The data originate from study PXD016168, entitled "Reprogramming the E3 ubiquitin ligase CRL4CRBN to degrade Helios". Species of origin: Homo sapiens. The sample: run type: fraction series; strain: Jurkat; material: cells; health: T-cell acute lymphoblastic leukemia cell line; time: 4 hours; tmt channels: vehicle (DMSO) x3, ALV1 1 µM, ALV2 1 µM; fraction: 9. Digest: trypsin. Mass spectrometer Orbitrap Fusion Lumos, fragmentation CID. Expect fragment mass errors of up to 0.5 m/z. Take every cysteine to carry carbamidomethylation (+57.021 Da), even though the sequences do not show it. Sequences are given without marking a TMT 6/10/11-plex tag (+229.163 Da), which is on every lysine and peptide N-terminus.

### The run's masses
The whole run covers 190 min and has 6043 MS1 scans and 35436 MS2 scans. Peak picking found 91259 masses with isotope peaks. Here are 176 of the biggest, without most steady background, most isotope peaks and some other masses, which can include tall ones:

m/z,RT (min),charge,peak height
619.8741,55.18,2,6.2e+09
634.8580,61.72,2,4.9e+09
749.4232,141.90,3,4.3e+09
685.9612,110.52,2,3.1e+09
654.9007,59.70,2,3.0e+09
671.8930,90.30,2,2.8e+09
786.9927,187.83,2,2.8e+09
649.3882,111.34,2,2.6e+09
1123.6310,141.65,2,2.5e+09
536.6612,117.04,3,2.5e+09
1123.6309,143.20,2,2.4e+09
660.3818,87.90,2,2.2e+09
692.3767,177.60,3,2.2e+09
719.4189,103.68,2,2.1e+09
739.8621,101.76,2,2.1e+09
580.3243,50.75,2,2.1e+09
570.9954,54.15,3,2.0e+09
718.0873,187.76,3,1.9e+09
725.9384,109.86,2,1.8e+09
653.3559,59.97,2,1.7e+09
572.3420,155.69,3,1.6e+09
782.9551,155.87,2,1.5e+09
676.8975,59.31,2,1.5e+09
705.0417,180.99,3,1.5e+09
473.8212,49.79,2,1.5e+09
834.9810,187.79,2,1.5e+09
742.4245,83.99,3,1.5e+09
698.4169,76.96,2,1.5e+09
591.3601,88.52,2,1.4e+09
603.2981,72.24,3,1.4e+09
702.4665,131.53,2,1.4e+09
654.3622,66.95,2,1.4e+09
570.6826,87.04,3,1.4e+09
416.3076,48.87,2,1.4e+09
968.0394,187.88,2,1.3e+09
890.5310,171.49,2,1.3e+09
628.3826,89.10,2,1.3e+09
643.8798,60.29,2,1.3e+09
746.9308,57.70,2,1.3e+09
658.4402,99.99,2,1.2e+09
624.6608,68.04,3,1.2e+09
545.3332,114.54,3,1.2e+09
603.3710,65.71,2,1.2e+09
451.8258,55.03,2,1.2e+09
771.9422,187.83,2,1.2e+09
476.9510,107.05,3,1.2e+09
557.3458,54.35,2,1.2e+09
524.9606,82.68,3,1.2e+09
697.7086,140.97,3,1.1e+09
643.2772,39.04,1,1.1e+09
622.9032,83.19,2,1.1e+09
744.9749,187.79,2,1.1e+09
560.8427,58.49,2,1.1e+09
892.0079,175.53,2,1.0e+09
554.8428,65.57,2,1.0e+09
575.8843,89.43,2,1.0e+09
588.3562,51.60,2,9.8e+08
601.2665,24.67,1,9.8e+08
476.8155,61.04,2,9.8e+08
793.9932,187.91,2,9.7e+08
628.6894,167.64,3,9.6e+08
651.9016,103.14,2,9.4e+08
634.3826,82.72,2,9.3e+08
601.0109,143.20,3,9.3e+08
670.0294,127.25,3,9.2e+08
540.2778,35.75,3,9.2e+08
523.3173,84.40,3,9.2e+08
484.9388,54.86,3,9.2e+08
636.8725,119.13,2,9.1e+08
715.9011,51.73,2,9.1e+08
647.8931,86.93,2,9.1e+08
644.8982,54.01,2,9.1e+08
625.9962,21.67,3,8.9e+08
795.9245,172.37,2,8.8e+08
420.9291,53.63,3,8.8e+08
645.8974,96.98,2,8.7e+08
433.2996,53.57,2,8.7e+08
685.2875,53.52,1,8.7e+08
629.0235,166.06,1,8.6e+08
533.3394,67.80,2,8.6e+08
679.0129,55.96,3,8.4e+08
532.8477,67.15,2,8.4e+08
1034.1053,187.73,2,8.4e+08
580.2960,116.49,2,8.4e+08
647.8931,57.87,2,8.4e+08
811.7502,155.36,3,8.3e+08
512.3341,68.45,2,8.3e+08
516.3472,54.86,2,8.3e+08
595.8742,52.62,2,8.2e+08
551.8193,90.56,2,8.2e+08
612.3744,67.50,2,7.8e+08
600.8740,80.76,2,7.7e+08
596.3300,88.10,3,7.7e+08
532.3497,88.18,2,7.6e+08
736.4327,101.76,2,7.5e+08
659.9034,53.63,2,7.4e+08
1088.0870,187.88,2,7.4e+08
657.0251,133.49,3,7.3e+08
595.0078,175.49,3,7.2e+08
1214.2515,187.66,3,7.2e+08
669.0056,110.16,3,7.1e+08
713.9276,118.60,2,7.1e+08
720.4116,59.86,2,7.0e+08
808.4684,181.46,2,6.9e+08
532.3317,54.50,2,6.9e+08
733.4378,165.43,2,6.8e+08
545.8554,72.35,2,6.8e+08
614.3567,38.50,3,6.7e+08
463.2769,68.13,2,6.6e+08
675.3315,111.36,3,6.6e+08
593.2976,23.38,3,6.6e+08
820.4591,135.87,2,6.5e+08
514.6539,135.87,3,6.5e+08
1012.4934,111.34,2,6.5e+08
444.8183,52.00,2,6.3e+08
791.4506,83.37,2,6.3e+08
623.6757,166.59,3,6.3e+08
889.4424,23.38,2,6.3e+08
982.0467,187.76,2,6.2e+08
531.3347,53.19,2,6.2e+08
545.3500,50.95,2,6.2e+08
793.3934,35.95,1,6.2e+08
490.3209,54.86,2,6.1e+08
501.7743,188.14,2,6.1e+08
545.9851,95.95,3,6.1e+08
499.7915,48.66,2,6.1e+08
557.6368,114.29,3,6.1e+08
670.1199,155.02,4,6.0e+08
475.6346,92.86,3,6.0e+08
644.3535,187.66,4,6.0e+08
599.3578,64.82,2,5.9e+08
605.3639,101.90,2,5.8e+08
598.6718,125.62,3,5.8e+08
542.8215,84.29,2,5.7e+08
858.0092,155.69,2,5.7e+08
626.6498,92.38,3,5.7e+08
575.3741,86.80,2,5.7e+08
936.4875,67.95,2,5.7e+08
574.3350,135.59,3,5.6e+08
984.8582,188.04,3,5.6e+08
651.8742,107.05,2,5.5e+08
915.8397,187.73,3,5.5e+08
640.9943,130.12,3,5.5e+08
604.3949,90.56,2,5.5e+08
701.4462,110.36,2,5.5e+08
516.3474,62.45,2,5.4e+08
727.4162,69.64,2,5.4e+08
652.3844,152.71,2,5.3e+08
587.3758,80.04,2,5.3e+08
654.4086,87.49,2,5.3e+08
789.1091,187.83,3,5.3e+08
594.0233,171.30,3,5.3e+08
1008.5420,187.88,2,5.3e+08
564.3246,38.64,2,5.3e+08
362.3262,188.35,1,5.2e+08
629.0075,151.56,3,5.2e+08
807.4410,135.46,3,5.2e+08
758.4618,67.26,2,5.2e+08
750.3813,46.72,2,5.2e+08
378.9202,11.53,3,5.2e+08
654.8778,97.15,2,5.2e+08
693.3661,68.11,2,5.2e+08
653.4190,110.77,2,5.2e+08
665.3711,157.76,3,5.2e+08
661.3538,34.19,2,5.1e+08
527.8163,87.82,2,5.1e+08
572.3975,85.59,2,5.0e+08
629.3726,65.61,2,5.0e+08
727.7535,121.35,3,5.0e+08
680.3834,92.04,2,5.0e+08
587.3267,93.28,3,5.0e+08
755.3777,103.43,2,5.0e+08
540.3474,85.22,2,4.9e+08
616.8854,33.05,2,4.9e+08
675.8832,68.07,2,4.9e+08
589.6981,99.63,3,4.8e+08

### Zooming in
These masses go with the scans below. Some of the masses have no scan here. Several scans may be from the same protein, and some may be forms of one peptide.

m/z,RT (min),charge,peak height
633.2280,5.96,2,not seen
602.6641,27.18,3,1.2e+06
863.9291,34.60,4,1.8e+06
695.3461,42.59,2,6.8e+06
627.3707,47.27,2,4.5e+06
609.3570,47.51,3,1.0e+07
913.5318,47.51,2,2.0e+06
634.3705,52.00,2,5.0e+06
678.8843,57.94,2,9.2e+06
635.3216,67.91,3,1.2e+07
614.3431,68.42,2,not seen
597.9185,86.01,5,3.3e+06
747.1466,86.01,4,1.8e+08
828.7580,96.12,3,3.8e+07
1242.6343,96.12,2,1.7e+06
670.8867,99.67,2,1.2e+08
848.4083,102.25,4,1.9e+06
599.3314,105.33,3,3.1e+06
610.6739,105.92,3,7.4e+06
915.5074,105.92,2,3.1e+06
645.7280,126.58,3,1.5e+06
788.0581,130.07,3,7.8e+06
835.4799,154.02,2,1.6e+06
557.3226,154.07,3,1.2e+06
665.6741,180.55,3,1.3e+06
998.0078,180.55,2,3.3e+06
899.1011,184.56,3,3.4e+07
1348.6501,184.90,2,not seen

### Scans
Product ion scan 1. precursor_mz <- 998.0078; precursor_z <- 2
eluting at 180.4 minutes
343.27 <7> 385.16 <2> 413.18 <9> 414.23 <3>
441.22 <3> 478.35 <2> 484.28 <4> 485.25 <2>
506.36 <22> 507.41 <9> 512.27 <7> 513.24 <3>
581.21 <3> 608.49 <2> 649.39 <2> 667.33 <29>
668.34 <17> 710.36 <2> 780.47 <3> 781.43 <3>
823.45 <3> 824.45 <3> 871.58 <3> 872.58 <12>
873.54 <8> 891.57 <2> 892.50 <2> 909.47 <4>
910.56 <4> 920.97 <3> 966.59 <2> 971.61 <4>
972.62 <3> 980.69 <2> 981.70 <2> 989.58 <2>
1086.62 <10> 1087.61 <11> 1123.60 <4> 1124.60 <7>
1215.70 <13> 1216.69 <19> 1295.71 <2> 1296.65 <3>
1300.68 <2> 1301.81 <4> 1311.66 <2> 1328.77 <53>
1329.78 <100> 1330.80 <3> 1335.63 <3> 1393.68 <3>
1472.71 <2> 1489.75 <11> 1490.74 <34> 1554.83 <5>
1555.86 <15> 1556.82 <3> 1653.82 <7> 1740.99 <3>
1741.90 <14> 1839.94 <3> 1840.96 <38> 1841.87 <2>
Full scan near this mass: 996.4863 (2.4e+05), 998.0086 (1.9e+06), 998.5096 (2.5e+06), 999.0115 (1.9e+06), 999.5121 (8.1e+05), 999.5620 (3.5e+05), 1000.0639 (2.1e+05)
Assigned peaks:
* 441.22 = y3 +WVH
* 667.33 = y5 +PE
* 780.47 = y6 +I
* 909.47 = y7 +E
* 1123.60 = y9 +VD
* 1489.75 = y13
* 343.27 = b1 +L
* 506.36 = b2 +Y
* 872.58 = b6
* 971.61 = b7 +V
* 1086.62 = b8 +D
* 1215.70 = b9 +E
* 1328.77 = b10 +I
* 1554.83 = b12 +PE
* 1740.99 = b13 +W
* 1839.94 = b14 +V
* 649.39 = y5-H2O
* 891.57 = y7-H2O
* 478.35 = a2
* 507.41 = b2 13C
* 873.54 = b6 13C
Putative peptide: LYPPGDVDEIPEWVH, probability 0.99
Source protein: RNA demethylase ALKBH5 (ALKBH5, Q6P6C2)

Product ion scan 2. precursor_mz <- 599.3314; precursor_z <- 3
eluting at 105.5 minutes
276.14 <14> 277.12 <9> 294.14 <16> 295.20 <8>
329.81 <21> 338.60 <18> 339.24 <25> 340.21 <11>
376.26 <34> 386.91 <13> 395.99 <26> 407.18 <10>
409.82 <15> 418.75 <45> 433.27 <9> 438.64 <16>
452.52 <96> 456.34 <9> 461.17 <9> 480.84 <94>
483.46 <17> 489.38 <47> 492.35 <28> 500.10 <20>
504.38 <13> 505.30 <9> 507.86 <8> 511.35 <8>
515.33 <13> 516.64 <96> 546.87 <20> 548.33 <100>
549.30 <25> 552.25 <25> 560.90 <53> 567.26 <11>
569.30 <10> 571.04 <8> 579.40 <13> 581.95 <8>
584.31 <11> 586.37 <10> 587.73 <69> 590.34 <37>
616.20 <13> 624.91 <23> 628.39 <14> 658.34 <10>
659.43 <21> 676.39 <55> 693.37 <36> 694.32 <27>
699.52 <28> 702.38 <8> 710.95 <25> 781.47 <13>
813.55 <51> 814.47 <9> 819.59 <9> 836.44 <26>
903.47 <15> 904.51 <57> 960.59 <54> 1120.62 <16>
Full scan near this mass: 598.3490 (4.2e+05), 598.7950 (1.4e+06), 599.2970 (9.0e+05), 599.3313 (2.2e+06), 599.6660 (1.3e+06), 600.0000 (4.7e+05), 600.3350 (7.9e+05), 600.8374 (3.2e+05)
Assigned peaks:
* 376.26 = y1 +K
* 433.27 = y2 +G
* 548.33 = y3 +N(deam)
* 676.39 = y4 +Q
* 836.44 = y5 +C
* 418.75 = y5++
* 492.35 = y6++ +F
* 456.34 = b2 +LI
* 628.39 = b4 +TA
* 699.52 = b5 +A
* 813.55 = b6 +N
* 407.18 = b6++
* 960.59 = b7 +F
* 480.84 = b7++
* 1120.62 = b8 +C
* 560.90 = b8++
* 624.91 = b9++ +Q
* 710.95 = b11++ +N(deam)G
* 658.34 = y4-H2O
* 814.47 = b6 13C
Putative peptide: LITAANFCQN(deam)GK, probability 0.98
Source protein: WD repeat-containing protein 44 (WDR44, Q5JSH3)

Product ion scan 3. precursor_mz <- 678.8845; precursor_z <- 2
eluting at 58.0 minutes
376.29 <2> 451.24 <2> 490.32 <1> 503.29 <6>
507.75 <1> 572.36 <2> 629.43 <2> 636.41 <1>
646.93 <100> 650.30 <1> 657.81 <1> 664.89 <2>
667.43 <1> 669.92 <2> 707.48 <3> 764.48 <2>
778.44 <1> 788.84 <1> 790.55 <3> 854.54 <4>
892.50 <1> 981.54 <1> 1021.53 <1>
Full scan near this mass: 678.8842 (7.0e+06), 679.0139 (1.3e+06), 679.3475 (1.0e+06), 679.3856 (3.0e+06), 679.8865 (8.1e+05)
Assigned peaks:
* 376.29 = y1 +K
* 636.41 = y3 +FL
* 707.48 = y4 +A
* 854.54 = y5 +M(ox)
* 503.29 = b3 +GTD
* 650.30 = b4 +M(ox)
* 981.54 = b7 +AFL
* 669.92 = parent-H2O++
Putative peptide: GTDM(ox)AFLK, probability 0.90
Source protein: rRNA N(6)-adenosine-methyltransferase METTL5 (METTL5, Q9NRN9)

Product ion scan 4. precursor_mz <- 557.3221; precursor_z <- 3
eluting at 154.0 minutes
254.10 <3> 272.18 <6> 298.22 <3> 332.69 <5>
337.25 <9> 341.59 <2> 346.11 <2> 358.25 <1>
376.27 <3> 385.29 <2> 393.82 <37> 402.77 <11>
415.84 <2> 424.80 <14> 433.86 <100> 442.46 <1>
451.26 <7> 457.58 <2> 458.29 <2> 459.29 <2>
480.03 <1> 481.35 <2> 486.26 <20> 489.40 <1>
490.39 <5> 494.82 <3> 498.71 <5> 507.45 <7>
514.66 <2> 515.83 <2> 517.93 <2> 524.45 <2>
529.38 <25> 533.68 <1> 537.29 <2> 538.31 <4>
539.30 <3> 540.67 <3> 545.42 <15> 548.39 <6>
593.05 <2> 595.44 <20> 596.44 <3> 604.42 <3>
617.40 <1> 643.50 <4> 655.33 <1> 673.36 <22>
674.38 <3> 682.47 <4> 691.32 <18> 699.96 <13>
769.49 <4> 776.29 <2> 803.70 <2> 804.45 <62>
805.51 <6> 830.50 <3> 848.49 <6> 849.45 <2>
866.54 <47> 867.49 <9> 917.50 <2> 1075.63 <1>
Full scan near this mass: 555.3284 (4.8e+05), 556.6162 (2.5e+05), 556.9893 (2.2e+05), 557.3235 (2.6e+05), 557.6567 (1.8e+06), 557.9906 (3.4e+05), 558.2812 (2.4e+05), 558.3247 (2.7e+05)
Assigned peaks:
* 272.18 = y2 +PR
* 595.44 = y5 +PLL
* 298.22 = y5++
* 682.47 = y6 +S
* 769.49 = y7 +S
* 866.54 = y8 +P
* 433.86 = y8++
* 490.39 = y9++ +L
* 604.42 = b4
* 691.32 = b5 +S
* 804.45 = b6 +L
* 402.77 = b6++
* 451.26 = b7++ +P
* 494.82 = b8++ +S
* 1075.63 = b9 +S
* 538.31 = b9++
* 699.96 = b12++ +PLL
* 254.10 = y2-H2O
* 376.27 = y7-H2O++
* 848.49 = y8-H2O
* 424.80 = y8-H2O++
* 673.36 = b5-H2O
* 529.38 = b9-H2O++
* 486.26 = b8-H2O++ or b8-NH3++
* 596.44 = y5 13C
* 674.38 = b5-H2O 13C
* 805.51 = b6 13C
* 849.45 = y8-H2O 13C
* 867.49 = y8 13C
Putative peptide: GVSMSLPSSPLLPR, probability 0.99
Source protein: Protein TANC1 (TANC1, Q9C0D5)

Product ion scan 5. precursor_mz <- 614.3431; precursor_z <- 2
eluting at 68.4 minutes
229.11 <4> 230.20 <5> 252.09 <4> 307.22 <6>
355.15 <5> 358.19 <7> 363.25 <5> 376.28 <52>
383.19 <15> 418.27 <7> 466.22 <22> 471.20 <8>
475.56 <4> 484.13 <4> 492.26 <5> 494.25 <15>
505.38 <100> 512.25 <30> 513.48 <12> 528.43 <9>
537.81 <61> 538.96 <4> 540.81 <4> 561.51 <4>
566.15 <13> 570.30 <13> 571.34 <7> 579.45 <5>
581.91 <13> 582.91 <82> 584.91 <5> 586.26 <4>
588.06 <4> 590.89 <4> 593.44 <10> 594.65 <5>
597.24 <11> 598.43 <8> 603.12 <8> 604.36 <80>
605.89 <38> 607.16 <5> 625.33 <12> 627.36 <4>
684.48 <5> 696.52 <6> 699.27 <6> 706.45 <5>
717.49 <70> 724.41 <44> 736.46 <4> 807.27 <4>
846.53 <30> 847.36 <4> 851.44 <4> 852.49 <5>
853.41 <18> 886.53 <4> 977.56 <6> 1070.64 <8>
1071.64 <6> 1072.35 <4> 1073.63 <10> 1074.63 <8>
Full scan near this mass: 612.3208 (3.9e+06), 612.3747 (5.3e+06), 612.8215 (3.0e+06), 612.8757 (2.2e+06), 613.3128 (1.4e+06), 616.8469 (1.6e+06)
Assigned peaks: -
Putative peptide: not identified

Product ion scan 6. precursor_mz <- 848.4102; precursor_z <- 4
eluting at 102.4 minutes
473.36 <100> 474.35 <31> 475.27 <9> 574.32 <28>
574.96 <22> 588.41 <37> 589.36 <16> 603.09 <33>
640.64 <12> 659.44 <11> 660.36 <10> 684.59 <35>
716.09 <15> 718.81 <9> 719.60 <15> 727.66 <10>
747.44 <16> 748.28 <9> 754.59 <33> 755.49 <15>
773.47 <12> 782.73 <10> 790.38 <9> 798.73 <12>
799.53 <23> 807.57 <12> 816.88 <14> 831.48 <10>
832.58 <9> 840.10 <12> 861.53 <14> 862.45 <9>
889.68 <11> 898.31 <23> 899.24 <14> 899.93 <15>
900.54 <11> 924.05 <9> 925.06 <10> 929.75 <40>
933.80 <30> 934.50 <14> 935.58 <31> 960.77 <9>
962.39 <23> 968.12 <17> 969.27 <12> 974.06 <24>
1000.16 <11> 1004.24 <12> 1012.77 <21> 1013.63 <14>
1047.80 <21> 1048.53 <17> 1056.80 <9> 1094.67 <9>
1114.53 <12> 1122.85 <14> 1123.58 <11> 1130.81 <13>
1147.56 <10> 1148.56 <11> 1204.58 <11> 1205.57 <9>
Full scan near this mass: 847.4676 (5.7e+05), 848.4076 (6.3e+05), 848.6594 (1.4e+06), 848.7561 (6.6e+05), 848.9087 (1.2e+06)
Assigned peaks:
* 473.36 = y2 +PK
* 588.41 = y3 +D
* 659.44 = y4 +A
* 773.47 = y5 +N
* 898.31 = y15++
* 933.80 = y16++ +A
* 1012.77 = y18++ +SA
* 1122.85 = y20++ +GY
* 861.53 = b6
* 962.39 = b7 +T
* 1147.56 = b9 +NA
* 1204.58 = b10 +G
* 603.09 = b10++
* 684.59 = b11++ +Y
* 1000.16 = b18++
* 1056.80 = b19++ +I
* 474.35 = y2 13C
* 589.36 = y3 13C
* 862.45 = b6 13C
* 1205.57 = b10 13C
Putative peptide: SSNDDLTNAGYSAANSNSIFANSSNADPK, probability 0.99
Source protein: BRD4-interacting chromatin-remodeling complex-associated protein-like (BICRAL, Q6AI39)

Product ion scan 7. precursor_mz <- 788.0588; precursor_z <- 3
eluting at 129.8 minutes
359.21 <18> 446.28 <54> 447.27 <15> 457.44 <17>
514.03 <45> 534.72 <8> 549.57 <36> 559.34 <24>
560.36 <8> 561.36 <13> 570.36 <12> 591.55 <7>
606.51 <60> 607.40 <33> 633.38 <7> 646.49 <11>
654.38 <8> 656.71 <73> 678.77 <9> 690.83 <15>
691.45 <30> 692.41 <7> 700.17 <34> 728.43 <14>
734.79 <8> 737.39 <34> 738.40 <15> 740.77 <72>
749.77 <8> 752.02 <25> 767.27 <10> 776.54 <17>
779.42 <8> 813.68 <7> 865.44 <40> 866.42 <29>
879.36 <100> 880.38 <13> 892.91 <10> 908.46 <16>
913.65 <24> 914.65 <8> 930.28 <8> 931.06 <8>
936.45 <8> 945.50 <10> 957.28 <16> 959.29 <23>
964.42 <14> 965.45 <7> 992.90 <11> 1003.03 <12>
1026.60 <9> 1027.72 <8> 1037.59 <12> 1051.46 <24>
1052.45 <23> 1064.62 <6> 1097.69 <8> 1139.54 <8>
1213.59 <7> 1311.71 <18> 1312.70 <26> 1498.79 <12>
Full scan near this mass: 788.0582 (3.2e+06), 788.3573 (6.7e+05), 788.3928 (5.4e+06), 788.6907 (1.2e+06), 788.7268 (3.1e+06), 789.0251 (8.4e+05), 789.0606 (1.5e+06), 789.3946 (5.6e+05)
Assigned peaks:
* 359.21 = y3 +PSR
* 446.28 = y4 +S
* 606.51 = y5 +C
* 737.39 = y6 +M
* 865.44 = y7 +Q
* 964.42 = y8 +V
* 1051.46 = y9 +S
* 633.38 = y11++ +DV
* 559.34 = b3 +SLE
* 913.65 = b6 +PQE
* 457.44 = b6++
* 1026.60 = b7 +I
* 514.03 = b7++
* 1097.69 = b8 +A
* 549.57 = b8++
* 1311.71 = b10 +DV
* 656.71 = b10++
* 700.17 = b11++ +S
* 749.77 = b12++ +V
* 813.68 = b13++ +Q
* 879.36 = b14++ +M
* 959.29 = b15++ +C
* 740.77 = b12-H2O++
* 447.27 = y4 13C
* 560.36 = b3 13C
* 738.40 = y6 13C
* 914.65 = b6 13C
* 965.45 = y8 13C
Putative peptide: SLEPQEIADVSVQMCSPSR, probability 0.99
Source protein: Protein ILRUN (ILRUN, Q9H6K1)

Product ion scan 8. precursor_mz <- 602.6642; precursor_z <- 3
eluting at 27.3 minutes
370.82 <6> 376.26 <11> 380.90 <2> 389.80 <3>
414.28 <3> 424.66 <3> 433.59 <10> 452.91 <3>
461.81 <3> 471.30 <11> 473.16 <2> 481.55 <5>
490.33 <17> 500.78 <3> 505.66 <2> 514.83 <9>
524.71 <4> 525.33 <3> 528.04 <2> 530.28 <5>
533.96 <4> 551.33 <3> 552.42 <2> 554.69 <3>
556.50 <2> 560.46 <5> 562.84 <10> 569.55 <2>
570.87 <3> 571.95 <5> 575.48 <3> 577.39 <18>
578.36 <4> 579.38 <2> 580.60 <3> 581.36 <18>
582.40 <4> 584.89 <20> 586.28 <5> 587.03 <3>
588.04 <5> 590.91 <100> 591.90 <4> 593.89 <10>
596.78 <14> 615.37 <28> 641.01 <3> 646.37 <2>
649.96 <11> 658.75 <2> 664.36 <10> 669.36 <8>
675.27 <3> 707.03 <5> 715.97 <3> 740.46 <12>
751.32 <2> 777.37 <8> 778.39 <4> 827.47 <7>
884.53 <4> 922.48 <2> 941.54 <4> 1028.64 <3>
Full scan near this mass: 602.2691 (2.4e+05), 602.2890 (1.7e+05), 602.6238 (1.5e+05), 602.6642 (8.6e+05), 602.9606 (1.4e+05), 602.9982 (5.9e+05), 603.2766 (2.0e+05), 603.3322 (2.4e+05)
Assigned peaks:
* 376.26 = y1 +K
* 490.33 = y2 +N
* 577.39 = y3 +S
* 664.36 = y4 +S
* 922.48 = y7 +GSN
* 461.81 = y7++
* 740.46 = b6
* 827.47 = b7 +S
* 414.28 = b7++
* 884.53 = b8 +G
* 941.54 = b9 +G
* 471.30 = b9++
* 1028.64 = b10 +S
* 514.83 = b10++
* 615.37 = b12++ +NS
* 646.37 = y4-H2O
* 562.84 = b11-H2O++
* 649.96 = b13-H2O++
* 596.78 = parent-H2O+++
* 578.36 = y3 13C
Putative peptide: PAASIASGGSNSSNK, probability 0.99
Source protein: SWI/SNF-related matrix-associated actin-dependent regulator of chromatin subfamily A member 5 (SMARCA5, O60264)

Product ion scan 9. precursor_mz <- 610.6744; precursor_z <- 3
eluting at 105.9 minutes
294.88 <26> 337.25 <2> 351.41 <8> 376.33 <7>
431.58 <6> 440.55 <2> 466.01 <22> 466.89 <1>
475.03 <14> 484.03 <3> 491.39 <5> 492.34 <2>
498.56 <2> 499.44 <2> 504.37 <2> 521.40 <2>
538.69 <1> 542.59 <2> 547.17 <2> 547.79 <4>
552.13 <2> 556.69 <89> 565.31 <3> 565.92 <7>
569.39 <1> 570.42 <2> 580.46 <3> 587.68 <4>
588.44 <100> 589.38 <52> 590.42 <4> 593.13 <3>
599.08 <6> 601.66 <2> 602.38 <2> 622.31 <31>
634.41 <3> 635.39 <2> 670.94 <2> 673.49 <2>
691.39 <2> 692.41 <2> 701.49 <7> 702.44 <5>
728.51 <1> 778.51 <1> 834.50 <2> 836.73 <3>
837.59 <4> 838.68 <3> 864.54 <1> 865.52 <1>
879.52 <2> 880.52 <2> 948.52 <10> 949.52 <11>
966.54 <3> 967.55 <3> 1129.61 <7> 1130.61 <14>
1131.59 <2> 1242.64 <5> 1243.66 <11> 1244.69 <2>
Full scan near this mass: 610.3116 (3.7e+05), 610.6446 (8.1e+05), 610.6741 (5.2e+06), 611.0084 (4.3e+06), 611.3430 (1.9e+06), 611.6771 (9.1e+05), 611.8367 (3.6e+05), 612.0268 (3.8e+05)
Assigned peaks:
* 376.33 = y1 +K
* 491.39 = y2 +D
* 588.44 = y3 +P
* 294.88 = y3++
* 701.49 = y4 +L
* 351.41 = y4++
* 599.08 = y9++
* 634.41 = b3 +YQL
* 879.52 = b6 +GST
* 966.54 = b7 +S
* 484.03 = b7++
* 1129.61 = b8 +Y
* 565.31 = b8++
* 1242.64 = b9 +L
* 622.31 = b9++
* 673.49 = b4-H2O
* 948.52 = b7-H2O
* 949.52 = b7-NH3
* 475.03 = b7-H2O++
* 556.69 = b8-H2O++
* 492.34 = y2 13C
* 589.38 = y3 13C
Putative peptide: YQLGSTSYLPDK, probability 0.99
Source protein: Zinc finger protein PLAGL2 (PLAGL2, Q9UPG8)

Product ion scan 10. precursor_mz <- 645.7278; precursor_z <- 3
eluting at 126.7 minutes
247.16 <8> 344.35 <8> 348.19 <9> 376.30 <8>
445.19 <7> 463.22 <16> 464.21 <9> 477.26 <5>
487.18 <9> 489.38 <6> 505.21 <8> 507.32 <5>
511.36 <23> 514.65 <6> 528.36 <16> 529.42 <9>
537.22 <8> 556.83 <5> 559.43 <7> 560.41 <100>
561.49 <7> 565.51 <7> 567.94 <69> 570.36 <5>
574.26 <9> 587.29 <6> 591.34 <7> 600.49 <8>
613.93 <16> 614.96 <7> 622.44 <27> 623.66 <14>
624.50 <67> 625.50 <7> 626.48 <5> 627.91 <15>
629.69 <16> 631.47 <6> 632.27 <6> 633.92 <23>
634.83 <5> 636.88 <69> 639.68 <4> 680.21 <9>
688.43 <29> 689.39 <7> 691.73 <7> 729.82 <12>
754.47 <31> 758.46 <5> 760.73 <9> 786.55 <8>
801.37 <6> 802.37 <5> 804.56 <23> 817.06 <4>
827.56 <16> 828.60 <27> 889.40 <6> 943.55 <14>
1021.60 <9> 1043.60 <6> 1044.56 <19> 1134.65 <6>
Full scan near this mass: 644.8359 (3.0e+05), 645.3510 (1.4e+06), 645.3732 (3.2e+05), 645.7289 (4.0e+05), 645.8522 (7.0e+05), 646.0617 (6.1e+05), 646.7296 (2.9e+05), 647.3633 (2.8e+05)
Assigned peaks:
* 376.30 = y1 +K
* 463.22 = y2 +S
* 560.41 = y3 +P
* 688.43 = y4 +Q
* 801.37 = y5 +L
* 514.65 = y7++ +LL
* 591.34 = y9++ +PG
* 754.47 = b5
* 1021.60 = b8 +PGL
* 511.36 = b8++
* 1134.65 = b9 +L
* 567.94 = b9++
* 624.50 = b10++ +L
* 561.49 = y3 13C
* 689.39 = y4 13C
Putative peptide: EPVAQPGLLLQPSK, probability 0.99
Source protein: Protein TANC1 (TANC1, Q9C0D5)

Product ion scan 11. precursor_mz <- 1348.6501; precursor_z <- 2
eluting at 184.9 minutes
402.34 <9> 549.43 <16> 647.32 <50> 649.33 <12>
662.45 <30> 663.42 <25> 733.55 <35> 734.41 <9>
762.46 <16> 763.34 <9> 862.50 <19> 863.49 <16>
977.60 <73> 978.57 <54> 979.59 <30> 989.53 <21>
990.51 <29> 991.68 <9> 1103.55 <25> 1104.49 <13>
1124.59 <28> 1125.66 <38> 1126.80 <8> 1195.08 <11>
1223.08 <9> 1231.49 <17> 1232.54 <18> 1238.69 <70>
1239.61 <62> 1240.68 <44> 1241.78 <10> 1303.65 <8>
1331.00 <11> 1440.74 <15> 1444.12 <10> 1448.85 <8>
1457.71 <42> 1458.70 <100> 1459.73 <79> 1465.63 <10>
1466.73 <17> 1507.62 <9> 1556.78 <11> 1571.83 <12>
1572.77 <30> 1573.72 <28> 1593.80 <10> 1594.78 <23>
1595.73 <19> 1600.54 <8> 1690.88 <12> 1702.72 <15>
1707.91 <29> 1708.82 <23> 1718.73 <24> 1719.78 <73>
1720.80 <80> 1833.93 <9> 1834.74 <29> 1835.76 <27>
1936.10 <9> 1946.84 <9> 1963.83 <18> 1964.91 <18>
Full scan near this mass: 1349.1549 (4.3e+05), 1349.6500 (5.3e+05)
Assigned peaks:
* 647.32 = y5
* 762.46 = y6 +D
* 989.53 = y8 +NL
* 1231.49 = y10 +EI
* 1457.71 = y12 +PE
* 1572.77 = y13 +N(deam)
* 1719.78 = y14 +F
* 1834.74 = y15 +D
* 1963.83 = y16 +E
* 402.34 = b2 +TA
* 549.43 = b3 +F
* 662.45 = b4 +L
* 733.55 = b5 +A
* 862.50 = b6 +E
* 977.60 = b7 +D
* 1124.59 = b8 +F
* 1465.63 = b11 +N(deam)PE
* 1594.78 = b12 +E
* 1707.91 = b13 +I
* 1440.74 = y12-NH3
* 1702.72 = y14-NH3
* 1946.84 = y16-NH3
* 1448.85 = b11-NH3
* 1690.88 = b13-NH3
* 734.41 = b5 13C
* 763.34 = y6 13C
* 978.57 = b7 13C
* 1573.72 = y13 13C
* 1595.73 = b12 13C
* 1708.82 = b13 13C
* 1720.80 = y14 13C
* 1835.76 = y15 13C
* 1964.91 = y16 13C
Putative peptide: TAFLAEDFN(deam)PEEINLDCTNPR, probability 0.85; something else, probability 0.15
Source protein: Rab-like protein 3 (RABL3, Q5HYI8)

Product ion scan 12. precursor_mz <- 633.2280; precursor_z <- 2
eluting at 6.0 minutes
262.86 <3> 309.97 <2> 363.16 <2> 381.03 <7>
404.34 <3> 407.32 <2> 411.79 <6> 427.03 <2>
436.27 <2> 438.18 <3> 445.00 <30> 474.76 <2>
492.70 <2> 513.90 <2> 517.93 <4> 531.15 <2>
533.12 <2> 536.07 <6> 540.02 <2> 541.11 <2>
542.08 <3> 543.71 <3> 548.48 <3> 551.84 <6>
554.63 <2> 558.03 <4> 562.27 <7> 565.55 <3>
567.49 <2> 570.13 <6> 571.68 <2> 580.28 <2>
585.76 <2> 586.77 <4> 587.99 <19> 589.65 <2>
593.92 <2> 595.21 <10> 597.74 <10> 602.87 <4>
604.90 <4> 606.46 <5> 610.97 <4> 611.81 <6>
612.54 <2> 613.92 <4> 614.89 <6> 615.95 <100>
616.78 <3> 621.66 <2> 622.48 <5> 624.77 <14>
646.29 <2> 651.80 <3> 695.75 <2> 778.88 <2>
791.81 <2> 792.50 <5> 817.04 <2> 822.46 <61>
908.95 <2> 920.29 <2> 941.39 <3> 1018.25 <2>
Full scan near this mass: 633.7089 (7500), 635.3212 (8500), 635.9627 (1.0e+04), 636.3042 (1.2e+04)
Assigned peaks: -
Putative peptide: unknown

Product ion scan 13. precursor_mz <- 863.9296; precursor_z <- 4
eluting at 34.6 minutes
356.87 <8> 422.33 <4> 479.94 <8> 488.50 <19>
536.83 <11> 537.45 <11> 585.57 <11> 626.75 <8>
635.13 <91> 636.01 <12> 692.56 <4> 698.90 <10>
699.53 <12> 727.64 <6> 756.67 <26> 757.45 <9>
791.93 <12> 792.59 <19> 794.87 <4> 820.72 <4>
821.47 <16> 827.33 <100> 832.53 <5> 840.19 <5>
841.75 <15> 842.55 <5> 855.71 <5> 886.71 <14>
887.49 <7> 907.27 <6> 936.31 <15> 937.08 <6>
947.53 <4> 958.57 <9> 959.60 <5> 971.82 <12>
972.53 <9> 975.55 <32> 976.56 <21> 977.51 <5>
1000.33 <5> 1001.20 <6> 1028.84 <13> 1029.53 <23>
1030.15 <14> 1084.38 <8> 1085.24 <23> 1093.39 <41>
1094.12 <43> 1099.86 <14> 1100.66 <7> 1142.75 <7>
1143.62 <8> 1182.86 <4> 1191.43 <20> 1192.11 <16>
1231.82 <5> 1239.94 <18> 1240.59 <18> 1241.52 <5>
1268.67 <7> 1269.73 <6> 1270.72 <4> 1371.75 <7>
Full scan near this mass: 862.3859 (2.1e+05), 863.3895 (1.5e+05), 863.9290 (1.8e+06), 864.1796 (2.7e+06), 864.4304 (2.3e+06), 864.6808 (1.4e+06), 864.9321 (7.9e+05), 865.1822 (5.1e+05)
Assigned peaks:
* 356.87 = y6++
* 692.56 = y13++
* 756.67 = y15++ +GA
* 886.71 = y17++ +ME
* 936.31 = y18++ +V
* 1028.84 = y20++ +GE
* 1142.75 = y22++ +VQ
* 1191.43 = y23++ +P
* 1239.94 = y24++ +P
* 975.55 = b6
* 488.50 = b6++
* 536.83 = b7++ +P
* 698.90 = b10++ +PVQ
* 791.93 = b12++ +GE
* 971.82 = b15++ +VME
* 958.57 = b6-NH3
* 947.53 = a6
* 585.57 = b8++ or y17-H2O+++
* 635.13 = b9++ or y12++
* 841.75 = b13++ or y7
* 1093.39 = y21++ or b18++
* 959.60 = b6-NH3 13C
* 976.56 = b6 13C
Putative peptide: RPQYSNPPVQGEVMEGADNQGAGEQGRPVR, probability 0.99
Source protein: Y-box-binding protein 1 (YBX1, P67809)

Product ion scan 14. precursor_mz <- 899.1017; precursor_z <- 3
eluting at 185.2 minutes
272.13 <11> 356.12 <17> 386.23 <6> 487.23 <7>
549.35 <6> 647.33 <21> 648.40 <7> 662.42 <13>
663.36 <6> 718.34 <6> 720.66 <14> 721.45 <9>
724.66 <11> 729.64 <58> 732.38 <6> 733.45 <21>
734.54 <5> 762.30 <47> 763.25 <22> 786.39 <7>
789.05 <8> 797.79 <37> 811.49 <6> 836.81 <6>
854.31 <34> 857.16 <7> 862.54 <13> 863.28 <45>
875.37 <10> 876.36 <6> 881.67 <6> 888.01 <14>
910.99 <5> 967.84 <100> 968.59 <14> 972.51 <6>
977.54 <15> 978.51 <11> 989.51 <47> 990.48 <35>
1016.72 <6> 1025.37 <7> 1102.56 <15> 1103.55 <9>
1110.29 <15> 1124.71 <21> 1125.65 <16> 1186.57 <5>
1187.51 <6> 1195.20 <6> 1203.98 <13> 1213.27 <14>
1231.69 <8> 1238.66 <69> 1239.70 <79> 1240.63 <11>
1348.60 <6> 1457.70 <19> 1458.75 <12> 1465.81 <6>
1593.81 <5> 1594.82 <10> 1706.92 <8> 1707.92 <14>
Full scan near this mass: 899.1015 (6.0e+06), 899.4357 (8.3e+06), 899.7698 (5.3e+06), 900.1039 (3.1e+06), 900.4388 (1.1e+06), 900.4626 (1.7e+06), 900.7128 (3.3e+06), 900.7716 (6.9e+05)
Compared with scan 11, the neutral mass is about 1.00 Da lighter. Recurring here: scan 11's b6, b7, b8, y5, y6, y8, y10 and y12.
Assigned peaks:
* 272.13 = y2 +PR
* 386.23 = y3 +N
* 487.23 = y4 +T
* 647.33 = y5 +C
* 762.30 = y6 +D
* 875.37 = y7 +L
* 989.51 = y8 +N
* 1102.56 = y9 +I
* 1231.69 = y10 +E
* 1457.70 = y12 +PE
* 729.64 = y12++
* 786.39 = y13++ +N
* 549.35 = b3 +TAF
* 662.42 = b4 +L
* 733.45 = b5 +A
* 862.54 = b6 +E
* 977.54 = b7 +D
* 1124.71 = b8 +F
* 1238.66 = b9 +N
* 1593.81 = b12 +PEE
* 797.79 = b12++
* 1706.92 = b13 +I
* 854.31 = b13++
* 910.99 = b14++ +N
* 967.84 = b15++ +L
* 972.51 = y8-NH3
* 648.40 = y5 13C
* 663.36 = b4 13C
* 734.54 = b5 13C
* 763.25 = y6 13C
* 876.36 = y7 13C
* 978.51 = b7 13C
* 990.48 = y8 13C
* 1103.55 = y9 13C
* 1125.65 = b8 13C
* 1458.75 = y12 13C
Putative peptide: TAFLAEDFNPEEINLDCTNPR, probability 0.99
Source protein: Rab-like protein 3 (RABL3, Q5HYI8)

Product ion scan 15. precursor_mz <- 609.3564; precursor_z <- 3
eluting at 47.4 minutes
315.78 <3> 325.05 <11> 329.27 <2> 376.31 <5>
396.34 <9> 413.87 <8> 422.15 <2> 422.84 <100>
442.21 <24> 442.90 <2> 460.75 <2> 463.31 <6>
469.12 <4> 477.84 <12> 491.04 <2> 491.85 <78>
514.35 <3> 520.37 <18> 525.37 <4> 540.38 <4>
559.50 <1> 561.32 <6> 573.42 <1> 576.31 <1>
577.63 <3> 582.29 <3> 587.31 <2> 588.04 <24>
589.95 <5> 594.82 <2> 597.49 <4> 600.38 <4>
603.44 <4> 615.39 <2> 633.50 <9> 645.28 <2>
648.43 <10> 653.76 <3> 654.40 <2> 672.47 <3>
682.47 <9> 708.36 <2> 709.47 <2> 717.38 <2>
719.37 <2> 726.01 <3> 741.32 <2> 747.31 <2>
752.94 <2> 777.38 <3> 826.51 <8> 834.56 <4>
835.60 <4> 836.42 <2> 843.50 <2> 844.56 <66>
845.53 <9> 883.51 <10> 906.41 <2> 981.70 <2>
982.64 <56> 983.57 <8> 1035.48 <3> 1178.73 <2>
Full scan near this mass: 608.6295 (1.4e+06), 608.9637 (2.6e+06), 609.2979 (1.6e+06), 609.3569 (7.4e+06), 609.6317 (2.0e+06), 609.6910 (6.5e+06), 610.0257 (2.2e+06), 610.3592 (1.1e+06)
Assigned peaks:
* 376.31 = y1 +K
* 463.31 = y2 +S
* 520.37 = y3 +G
* 648.43 = y4 +Q
* 325.05 = y4++
* 844.56 = y6 +PV
* 422.84 = y6++
* 514.35 = b3 +ANV
* 615.39 = b4 +T
* 672.47 = b5 +G
* 413.87 = b7++ +PG
* 883.51 = b8 +G
* 442.21 = b8++
* 982.64 = b9 +V
* 491.85 = b9++
* 540.38 = b10++ +P
* 1178.73 = b11 +V
* 589.95 = b11++
* 682.47 = b13++ +QG
* 726.01 = b14++ +S
* 845.53 = y6 13C
Putative peptide: ANVTGPGGVPVQGSK, probability 0.99
Source protein: Y-box-binding protein 1 (YBX1, P67809)

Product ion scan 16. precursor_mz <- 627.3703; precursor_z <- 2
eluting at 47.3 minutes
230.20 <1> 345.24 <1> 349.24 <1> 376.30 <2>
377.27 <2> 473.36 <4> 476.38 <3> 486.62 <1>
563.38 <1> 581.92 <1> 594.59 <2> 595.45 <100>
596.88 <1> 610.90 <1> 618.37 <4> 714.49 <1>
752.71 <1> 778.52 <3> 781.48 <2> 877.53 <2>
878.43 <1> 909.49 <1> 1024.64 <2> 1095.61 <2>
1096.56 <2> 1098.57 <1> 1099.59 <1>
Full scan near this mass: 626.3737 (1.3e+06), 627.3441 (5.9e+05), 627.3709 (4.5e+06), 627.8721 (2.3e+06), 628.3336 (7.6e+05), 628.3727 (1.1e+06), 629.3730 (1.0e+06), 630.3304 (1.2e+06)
Assigned peaks:
* 376.30 = y1 +K
* 473.36 = y2 +P
* 778.52 = y5 +SAM(ox)
* 476.38 = b2 +FV
* 563.38 = b3 +S
* 781.48 = b5 +AM(ox)
* 618.37 = parent-H2O++
Putative peptide: FVSAM(ox)PK, probability 0.90
Source protein: GTPase-activating protein and VPS9 domain-containing protein 1 (GAPVD1, Q14C86)

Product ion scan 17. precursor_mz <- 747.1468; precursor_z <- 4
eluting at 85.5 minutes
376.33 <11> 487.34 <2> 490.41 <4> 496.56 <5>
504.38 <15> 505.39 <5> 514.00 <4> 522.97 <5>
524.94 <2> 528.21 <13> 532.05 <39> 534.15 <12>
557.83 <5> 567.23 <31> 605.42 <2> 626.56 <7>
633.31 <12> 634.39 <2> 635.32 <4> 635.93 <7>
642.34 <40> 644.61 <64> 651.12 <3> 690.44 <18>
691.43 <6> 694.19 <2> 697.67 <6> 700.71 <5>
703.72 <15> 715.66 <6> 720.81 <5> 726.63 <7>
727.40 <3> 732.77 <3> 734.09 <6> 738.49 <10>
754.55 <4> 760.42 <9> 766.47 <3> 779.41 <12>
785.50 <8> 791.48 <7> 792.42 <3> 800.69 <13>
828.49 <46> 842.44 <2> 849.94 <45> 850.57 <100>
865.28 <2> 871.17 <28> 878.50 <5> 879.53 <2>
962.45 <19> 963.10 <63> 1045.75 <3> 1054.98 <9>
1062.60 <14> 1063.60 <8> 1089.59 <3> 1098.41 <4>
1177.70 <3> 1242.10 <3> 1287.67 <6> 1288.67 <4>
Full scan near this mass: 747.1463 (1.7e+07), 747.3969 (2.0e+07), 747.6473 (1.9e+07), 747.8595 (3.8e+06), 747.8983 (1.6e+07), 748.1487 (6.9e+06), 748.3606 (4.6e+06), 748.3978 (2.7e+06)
Assigned peaks:
* 376.33 = y1 +K
* 504.38 = y2 +Q
* 633.31 = y3 +E
* 690.44 = y4 +G
* 791.48 = y5 +T
* 878.50 = y6 +S
* 1062.60 = y8 +PS
* 532.05 = y8++
* 1287.67 = y10 +PQ
* 644.61 = y10++
* 800.69 = b11++
* 534.15 = b11+++
* 849.94 = b12++ +V
* 567.23 = b12+++
* 962.45 = b14++ +PQ
* 642.34 = b14+++
* 1054.98 = b16++ +PS
* 703.72 = b16+++
* 828.49 = b20+++
* 871.17 = b21+++ +Q
* 505.39 = y2 13C
* 634.39 = y3 13C
* 691.43 = y4 13C
* 792.42 = y5 13C
* 879.53 = y6 13C
* 1063.60 = y8 13C
* 1288.67 = y10 13C
Putative peptide: RENFCNIHVSLVPQPSSTGEQK, probability 0.99
Source protein: CTP synthase 1 (CTPS1, P17812)

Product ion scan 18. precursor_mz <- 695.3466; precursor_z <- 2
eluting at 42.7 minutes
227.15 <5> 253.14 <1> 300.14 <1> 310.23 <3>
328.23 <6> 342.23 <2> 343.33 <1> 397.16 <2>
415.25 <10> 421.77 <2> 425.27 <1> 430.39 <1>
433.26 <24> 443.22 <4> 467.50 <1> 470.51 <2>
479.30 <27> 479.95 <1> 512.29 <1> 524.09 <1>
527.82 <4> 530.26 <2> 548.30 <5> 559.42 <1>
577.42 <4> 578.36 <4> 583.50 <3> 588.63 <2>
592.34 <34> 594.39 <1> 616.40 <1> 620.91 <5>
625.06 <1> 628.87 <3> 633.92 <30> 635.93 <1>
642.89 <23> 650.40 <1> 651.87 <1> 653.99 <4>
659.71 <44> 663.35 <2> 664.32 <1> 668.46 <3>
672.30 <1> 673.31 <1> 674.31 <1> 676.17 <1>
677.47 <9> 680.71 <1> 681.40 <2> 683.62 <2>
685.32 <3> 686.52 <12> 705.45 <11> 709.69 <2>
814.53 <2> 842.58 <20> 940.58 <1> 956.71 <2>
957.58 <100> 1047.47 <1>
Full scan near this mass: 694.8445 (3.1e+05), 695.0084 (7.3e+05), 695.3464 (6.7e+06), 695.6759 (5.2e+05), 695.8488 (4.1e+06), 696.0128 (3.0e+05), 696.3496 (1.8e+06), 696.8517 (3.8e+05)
Assigned peaks:
* 433.26 = y4
* 548.30 = y5 +D
* 685.32 = y6 +H
* 577.42 = b3 +LSF
* 705.45 = b4 +Q
* 842.58 = b5 +H
* 957.58 = b6 +D
* 479.30 = b6++
* 527.82 = b7++ +P
* 592.34 = b8++ +E
* 642.89 = b9++ +T
* 415.25 = y4-H2O
* 633.92 = b9-H2O++
* 677.47 = a4
* 686.52 = parent-H2O++
Putative peptide: LSFQHDPETS, probability 0.99
Source protein: Neutral alpha-glucosidase AB (GANAB, Q14697)

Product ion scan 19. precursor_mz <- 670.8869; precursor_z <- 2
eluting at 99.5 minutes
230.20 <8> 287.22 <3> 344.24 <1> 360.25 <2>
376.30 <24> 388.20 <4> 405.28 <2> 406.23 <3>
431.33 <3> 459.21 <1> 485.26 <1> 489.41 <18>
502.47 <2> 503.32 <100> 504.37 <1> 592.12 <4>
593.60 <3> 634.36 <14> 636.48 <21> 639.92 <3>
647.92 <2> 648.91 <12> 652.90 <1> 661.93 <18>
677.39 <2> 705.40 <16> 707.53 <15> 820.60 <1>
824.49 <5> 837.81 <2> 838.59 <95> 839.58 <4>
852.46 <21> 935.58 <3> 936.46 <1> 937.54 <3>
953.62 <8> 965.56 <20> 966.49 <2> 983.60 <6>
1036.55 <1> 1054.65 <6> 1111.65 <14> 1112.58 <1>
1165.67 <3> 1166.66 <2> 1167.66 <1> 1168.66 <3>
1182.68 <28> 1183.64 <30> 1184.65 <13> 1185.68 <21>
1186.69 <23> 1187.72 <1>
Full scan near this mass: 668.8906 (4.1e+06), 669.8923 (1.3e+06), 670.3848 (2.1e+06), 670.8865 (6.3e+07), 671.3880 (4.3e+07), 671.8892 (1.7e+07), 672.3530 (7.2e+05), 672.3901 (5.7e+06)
Against scan 3, this peptide measures about 16.00 Da lighter. Shared peaks include scan 3's b3, y1, y3 and y4. Moved by the same mass: scan 3's b4 to 634.36, b7 to 965.56, y5 to 838.59.
Assigned peaks:
* 376.30 = y1 +K
* 489.41 = y2 +L
* 636.48 = y3 +F
* 707.53 = y4 +A
* 838.59 = y5 +M
* 953.62 = y6 +D
* 1054.65 = y7 +T
* 287.22 = b1 +G
* 388.20 = b2 +T
* 503.32 = b3 +D
* 634.36 = b4 +M
* 705.40 = b5 +A
* 852.46 = b6 +F
* 965.56 = b7 +L
* 935.58 = y6-H2O
* 485.26 = b3-H2O
* 360.25 = a2
* 677.39 = a5
* 824.49 = a6
* 937.54 = a7
* 661.93 = parent-H2O++
* 504.37 = b3 13C
* 839.58 = y5 13C
* 966.49 = b7 13C
Putative peptide: GTDMAFLK, probability 0.99
Source protein: rRNA N(6)-adenosine-methyltransferase METTL5 (METTL5, Q9NRN9)

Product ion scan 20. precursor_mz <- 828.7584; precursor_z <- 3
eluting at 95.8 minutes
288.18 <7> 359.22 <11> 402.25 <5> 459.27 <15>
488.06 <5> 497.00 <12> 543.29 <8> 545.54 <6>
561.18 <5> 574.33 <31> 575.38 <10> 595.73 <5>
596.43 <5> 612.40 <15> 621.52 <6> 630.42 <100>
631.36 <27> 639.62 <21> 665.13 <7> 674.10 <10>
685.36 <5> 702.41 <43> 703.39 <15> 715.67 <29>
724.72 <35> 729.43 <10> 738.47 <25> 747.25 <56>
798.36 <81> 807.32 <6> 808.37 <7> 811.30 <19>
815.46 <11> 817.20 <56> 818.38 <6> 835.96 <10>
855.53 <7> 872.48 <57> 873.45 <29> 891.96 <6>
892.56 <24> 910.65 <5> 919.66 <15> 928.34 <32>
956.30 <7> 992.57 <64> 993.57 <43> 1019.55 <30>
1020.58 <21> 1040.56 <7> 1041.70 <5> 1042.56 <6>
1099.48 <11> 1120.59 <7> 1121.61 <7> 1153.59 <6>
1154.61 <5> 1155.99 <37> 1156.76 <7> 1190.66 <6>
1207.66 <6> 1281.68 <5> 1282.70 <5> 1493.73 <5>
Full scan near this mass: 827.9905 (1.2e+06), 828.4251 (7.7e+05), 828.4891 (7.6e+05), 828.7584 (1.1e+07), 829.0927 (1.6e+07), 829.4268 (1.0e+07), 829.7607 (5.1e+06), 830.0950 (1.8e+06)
Assigned peaks:
* 288.18 = y2 +LR
* 402.25 = y3 +N
* 459.27 = y4 +G
* 574.33 = y5 +D
* 702.41 = y6 +Q
* 815.46 = y7 +L
* 872.48 = y8 +G
* 1019.55 = y9 +F
* 1120.59 = y10 +T
* 1207.66 = y11 +S
* 747.25 = y14++ +PTS
* 928.34 = y18++
* 359.22 = b1 +E
* 543.29 = b3 +PS
* 992.57 = b8
* 497.00 = b8++
* 1190.66 = b10 +PT
* 639.62 = b11++ +S
* 891.96 = b16++
* 956.30 = b17++ +Q
* 1099.48 = b20++ +DGN
* 1155.99 = b21++ +L
* 685.36 = y6-NH3
* 855.53 = y8-NH3
* 612.40 = b4-H2O
* 674.10 = b12-H2O++
* 724.72 = b13-H2O++
* 630.42 = b4 or b11-H2O++
* 575.38 = y5 13C
* 703.39 = y6 13C
* 873.45 = y8 13C
* 993.57 = b8 13C
* 1020.58 = y9 13C
Putative peptide: EPSSPPPAPTSSTFGLQDGNLR, probability 0.99
Source protein: MICOS complex subunit MIC25 (CHCHD6, Q9BRQ6)

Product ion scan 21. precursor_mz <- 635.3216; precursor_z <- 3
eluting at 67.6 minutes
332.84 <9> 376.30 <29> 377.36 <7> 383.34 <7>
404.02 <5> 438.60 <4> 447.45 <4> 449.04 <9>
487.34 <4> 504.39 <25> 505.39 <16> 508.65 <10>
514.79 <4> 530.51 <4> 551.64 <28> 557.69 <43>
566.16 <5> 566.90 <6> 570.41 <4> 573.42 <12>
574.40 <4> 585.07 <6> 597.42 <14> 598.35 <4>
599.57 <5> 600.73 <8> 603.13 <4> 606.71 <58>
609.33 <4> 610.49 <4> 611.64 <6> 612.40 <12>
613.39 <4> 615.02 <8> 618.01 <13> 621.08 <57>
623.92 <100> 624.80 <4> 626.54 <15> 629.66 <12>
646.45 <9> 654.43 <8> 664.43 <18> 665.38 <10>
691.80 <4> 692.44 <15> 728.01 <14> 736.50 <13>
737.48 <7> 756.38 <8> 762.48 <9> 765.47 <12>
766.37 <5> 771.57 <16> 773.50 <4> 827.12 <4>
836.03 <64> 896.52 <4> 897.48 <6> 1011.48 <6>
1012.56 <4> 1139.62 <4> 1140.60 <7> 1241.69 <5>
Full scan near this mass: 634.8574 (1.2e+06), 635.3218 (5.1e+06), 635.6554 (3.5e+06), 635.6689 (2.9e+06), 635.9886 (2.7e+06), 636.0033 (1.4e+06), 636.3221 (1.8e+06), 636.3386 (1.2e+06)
Assigned peaks:
* 376.30 = y1 +K
* 504.39 = y2 +Q
* 664.43 = y3 +C
* 332.84 = y3++
* 765.47 = y4 +T
* 383.34 = y4++
* 447.45 = y5++ +Q
* 573.42 = b3 +MVI
* 736.50 = b4 +Y
* 896.52 = b5 +C
* 449.04 = b5++
* 1011.48 = b6 +D
* 1139.62 = b7 +Q
* 570.41 = b7++
* 621.08 = b8++ +T
* 487.34 = y2-NH3
* 646.45 = y3-H2O
* 629.66 = parent-H2O+++
* 377.36 = y1 13C
* 574.40 = b3 13C
* 665.38 = y3 13C
* 737.48 = b4 13C
* 766.37 = y4 13C
* 1012.56 = b6 13C
Putative peptide: MVIYCDQTCQK, probability 0.99
Source protein: Ankyrin repeat and MYND domain-containing protein 2 (ANKMY2, Q8IV38)

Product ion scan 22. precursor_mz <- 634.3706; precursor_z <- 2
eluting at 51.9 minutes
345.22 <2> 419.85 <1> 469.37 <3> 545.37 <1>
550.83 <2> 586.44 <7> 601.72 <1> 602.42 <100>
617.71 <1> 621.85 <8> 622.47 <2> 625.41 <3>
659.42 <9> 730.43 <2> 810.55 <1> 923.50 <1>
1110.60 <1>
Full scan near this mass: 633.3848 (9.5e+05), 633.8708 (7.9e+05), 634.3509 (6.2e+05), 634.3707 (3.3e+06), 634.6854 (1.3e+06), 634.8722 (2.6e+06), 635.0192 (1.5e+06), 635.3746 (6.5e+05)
Assigned peaks:
* 345.22 = b1 +D
* 545.37 = b3 +LS
* 625.41 = parent-H2O++
Putative peptide: DLSLSM(ox)K, probability 0.90
Source protein: WD repeat-containing protein 44 (WDR44, Q5JSH3) (or a close relative)

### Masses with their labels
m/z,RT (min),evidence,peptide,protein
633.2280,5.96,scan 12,no label,-
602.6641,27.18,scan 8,PAASIASGGSNSSNK,SMARCA5
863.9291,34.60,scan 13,RPQYSNPPVQGEVMEGADNQGAGEQGRPVR,YBX1
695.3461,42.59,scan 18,LSFQHDPETS,GANAB
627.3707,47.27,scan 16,FVSAM(ox)PK,GAPVD1
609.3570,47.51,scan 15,ANVTGPGGVPVQGSK,YBX1
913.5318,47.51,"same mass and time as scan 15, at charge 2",ANVTGPGGVPVQGSK,YBX1
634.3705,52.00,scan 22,DLSLSM(ox)K,WDR44 (or a close relative)
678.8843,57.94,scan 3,GTDM(ox)AFLK,METTL5
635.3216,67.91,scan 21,MVIYCDQTCQK,ANKMY2
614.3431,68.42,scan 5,no label,-
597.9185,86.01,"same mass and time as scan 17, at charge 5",RENFCNIHVSLVPQPSSTGEQK,CTPS1
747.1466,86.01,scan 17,RENFCNIHVSLVPQPSSTGEQK,CTPS1
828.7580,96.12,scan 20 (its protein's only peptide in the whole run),EPSSPPPAPTSSTFGLQDGNLR,CHCHD6 (rests on one peptide)
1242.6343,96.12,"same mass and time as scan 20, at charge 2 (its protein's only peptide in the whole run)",EPSSPPPAPTSSTFGLQDGNLR,CHCHD6 (rests on one peptide)
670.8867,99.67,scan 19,GTDMAFLK,METTL5
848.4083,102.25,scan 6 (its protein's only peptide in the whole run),SSNDDLTNAGYSAANSNSIFANSSNADPK,BICRAL (rests on one peptide)
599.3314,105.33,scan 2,LITAANFCQN(deam)GK,WDR44
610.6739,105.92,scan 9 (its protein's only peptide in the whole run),YQLGSTSYLPDK,PLAGL2 (rests on one peptide)
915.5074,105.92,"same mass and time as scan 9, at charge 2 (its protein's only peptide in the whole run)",YQLGSTSYLPDK,PLAGL2 (rests on one peptide)
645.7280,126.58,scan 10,EPVAQPGLLLQPSK,TANC1
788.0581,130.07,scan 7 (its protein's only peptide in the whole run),SLEPQEIADVSVQMCSPSR,ILRUN (rests on one peptide)
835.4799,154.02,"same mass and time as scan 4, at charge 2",GVSMSLPSSPLLPR,TANC1
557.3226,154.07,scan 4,GVSMSLPSSPLLPR,TANC1
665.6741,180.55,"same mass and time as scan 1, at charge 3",LYPPGDVDEIPEWVH,ALKBH5
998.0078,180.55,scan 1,LYPPGDVDEIPEWVH,ALKBH5
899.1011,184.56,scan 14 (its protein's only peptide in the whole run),TAFLAEDFNPEEINLDCTNPR,RABL3 (rests on one peptide)
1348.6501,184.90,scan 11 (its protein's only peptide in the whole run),TAFLAEDFN(deam)PEEINLDCTNPR,RABL3 (rests on one peptide)

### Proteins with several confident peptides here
- Scans 2 and 22: 2 peptides of WD repeat-containing protein 44 (WDR44, Q5JSH3). These scans cover residues 694-705 and 773-779 of its 913 residues. 1 of the peptides could also come from a close relative.
- Scans 4 and 10: 2 peptides of Protein TANC1 (TANC1, Q9C0D5). These scans cover residues 59-72 and 1516-1529 of its 1861 residues.
- Scans 13 and 15: 2 peptides of Y-box-binding protein 1 (YBX1, P67809). These scans cover residues 123-137 and 205-234 of its 324 residues.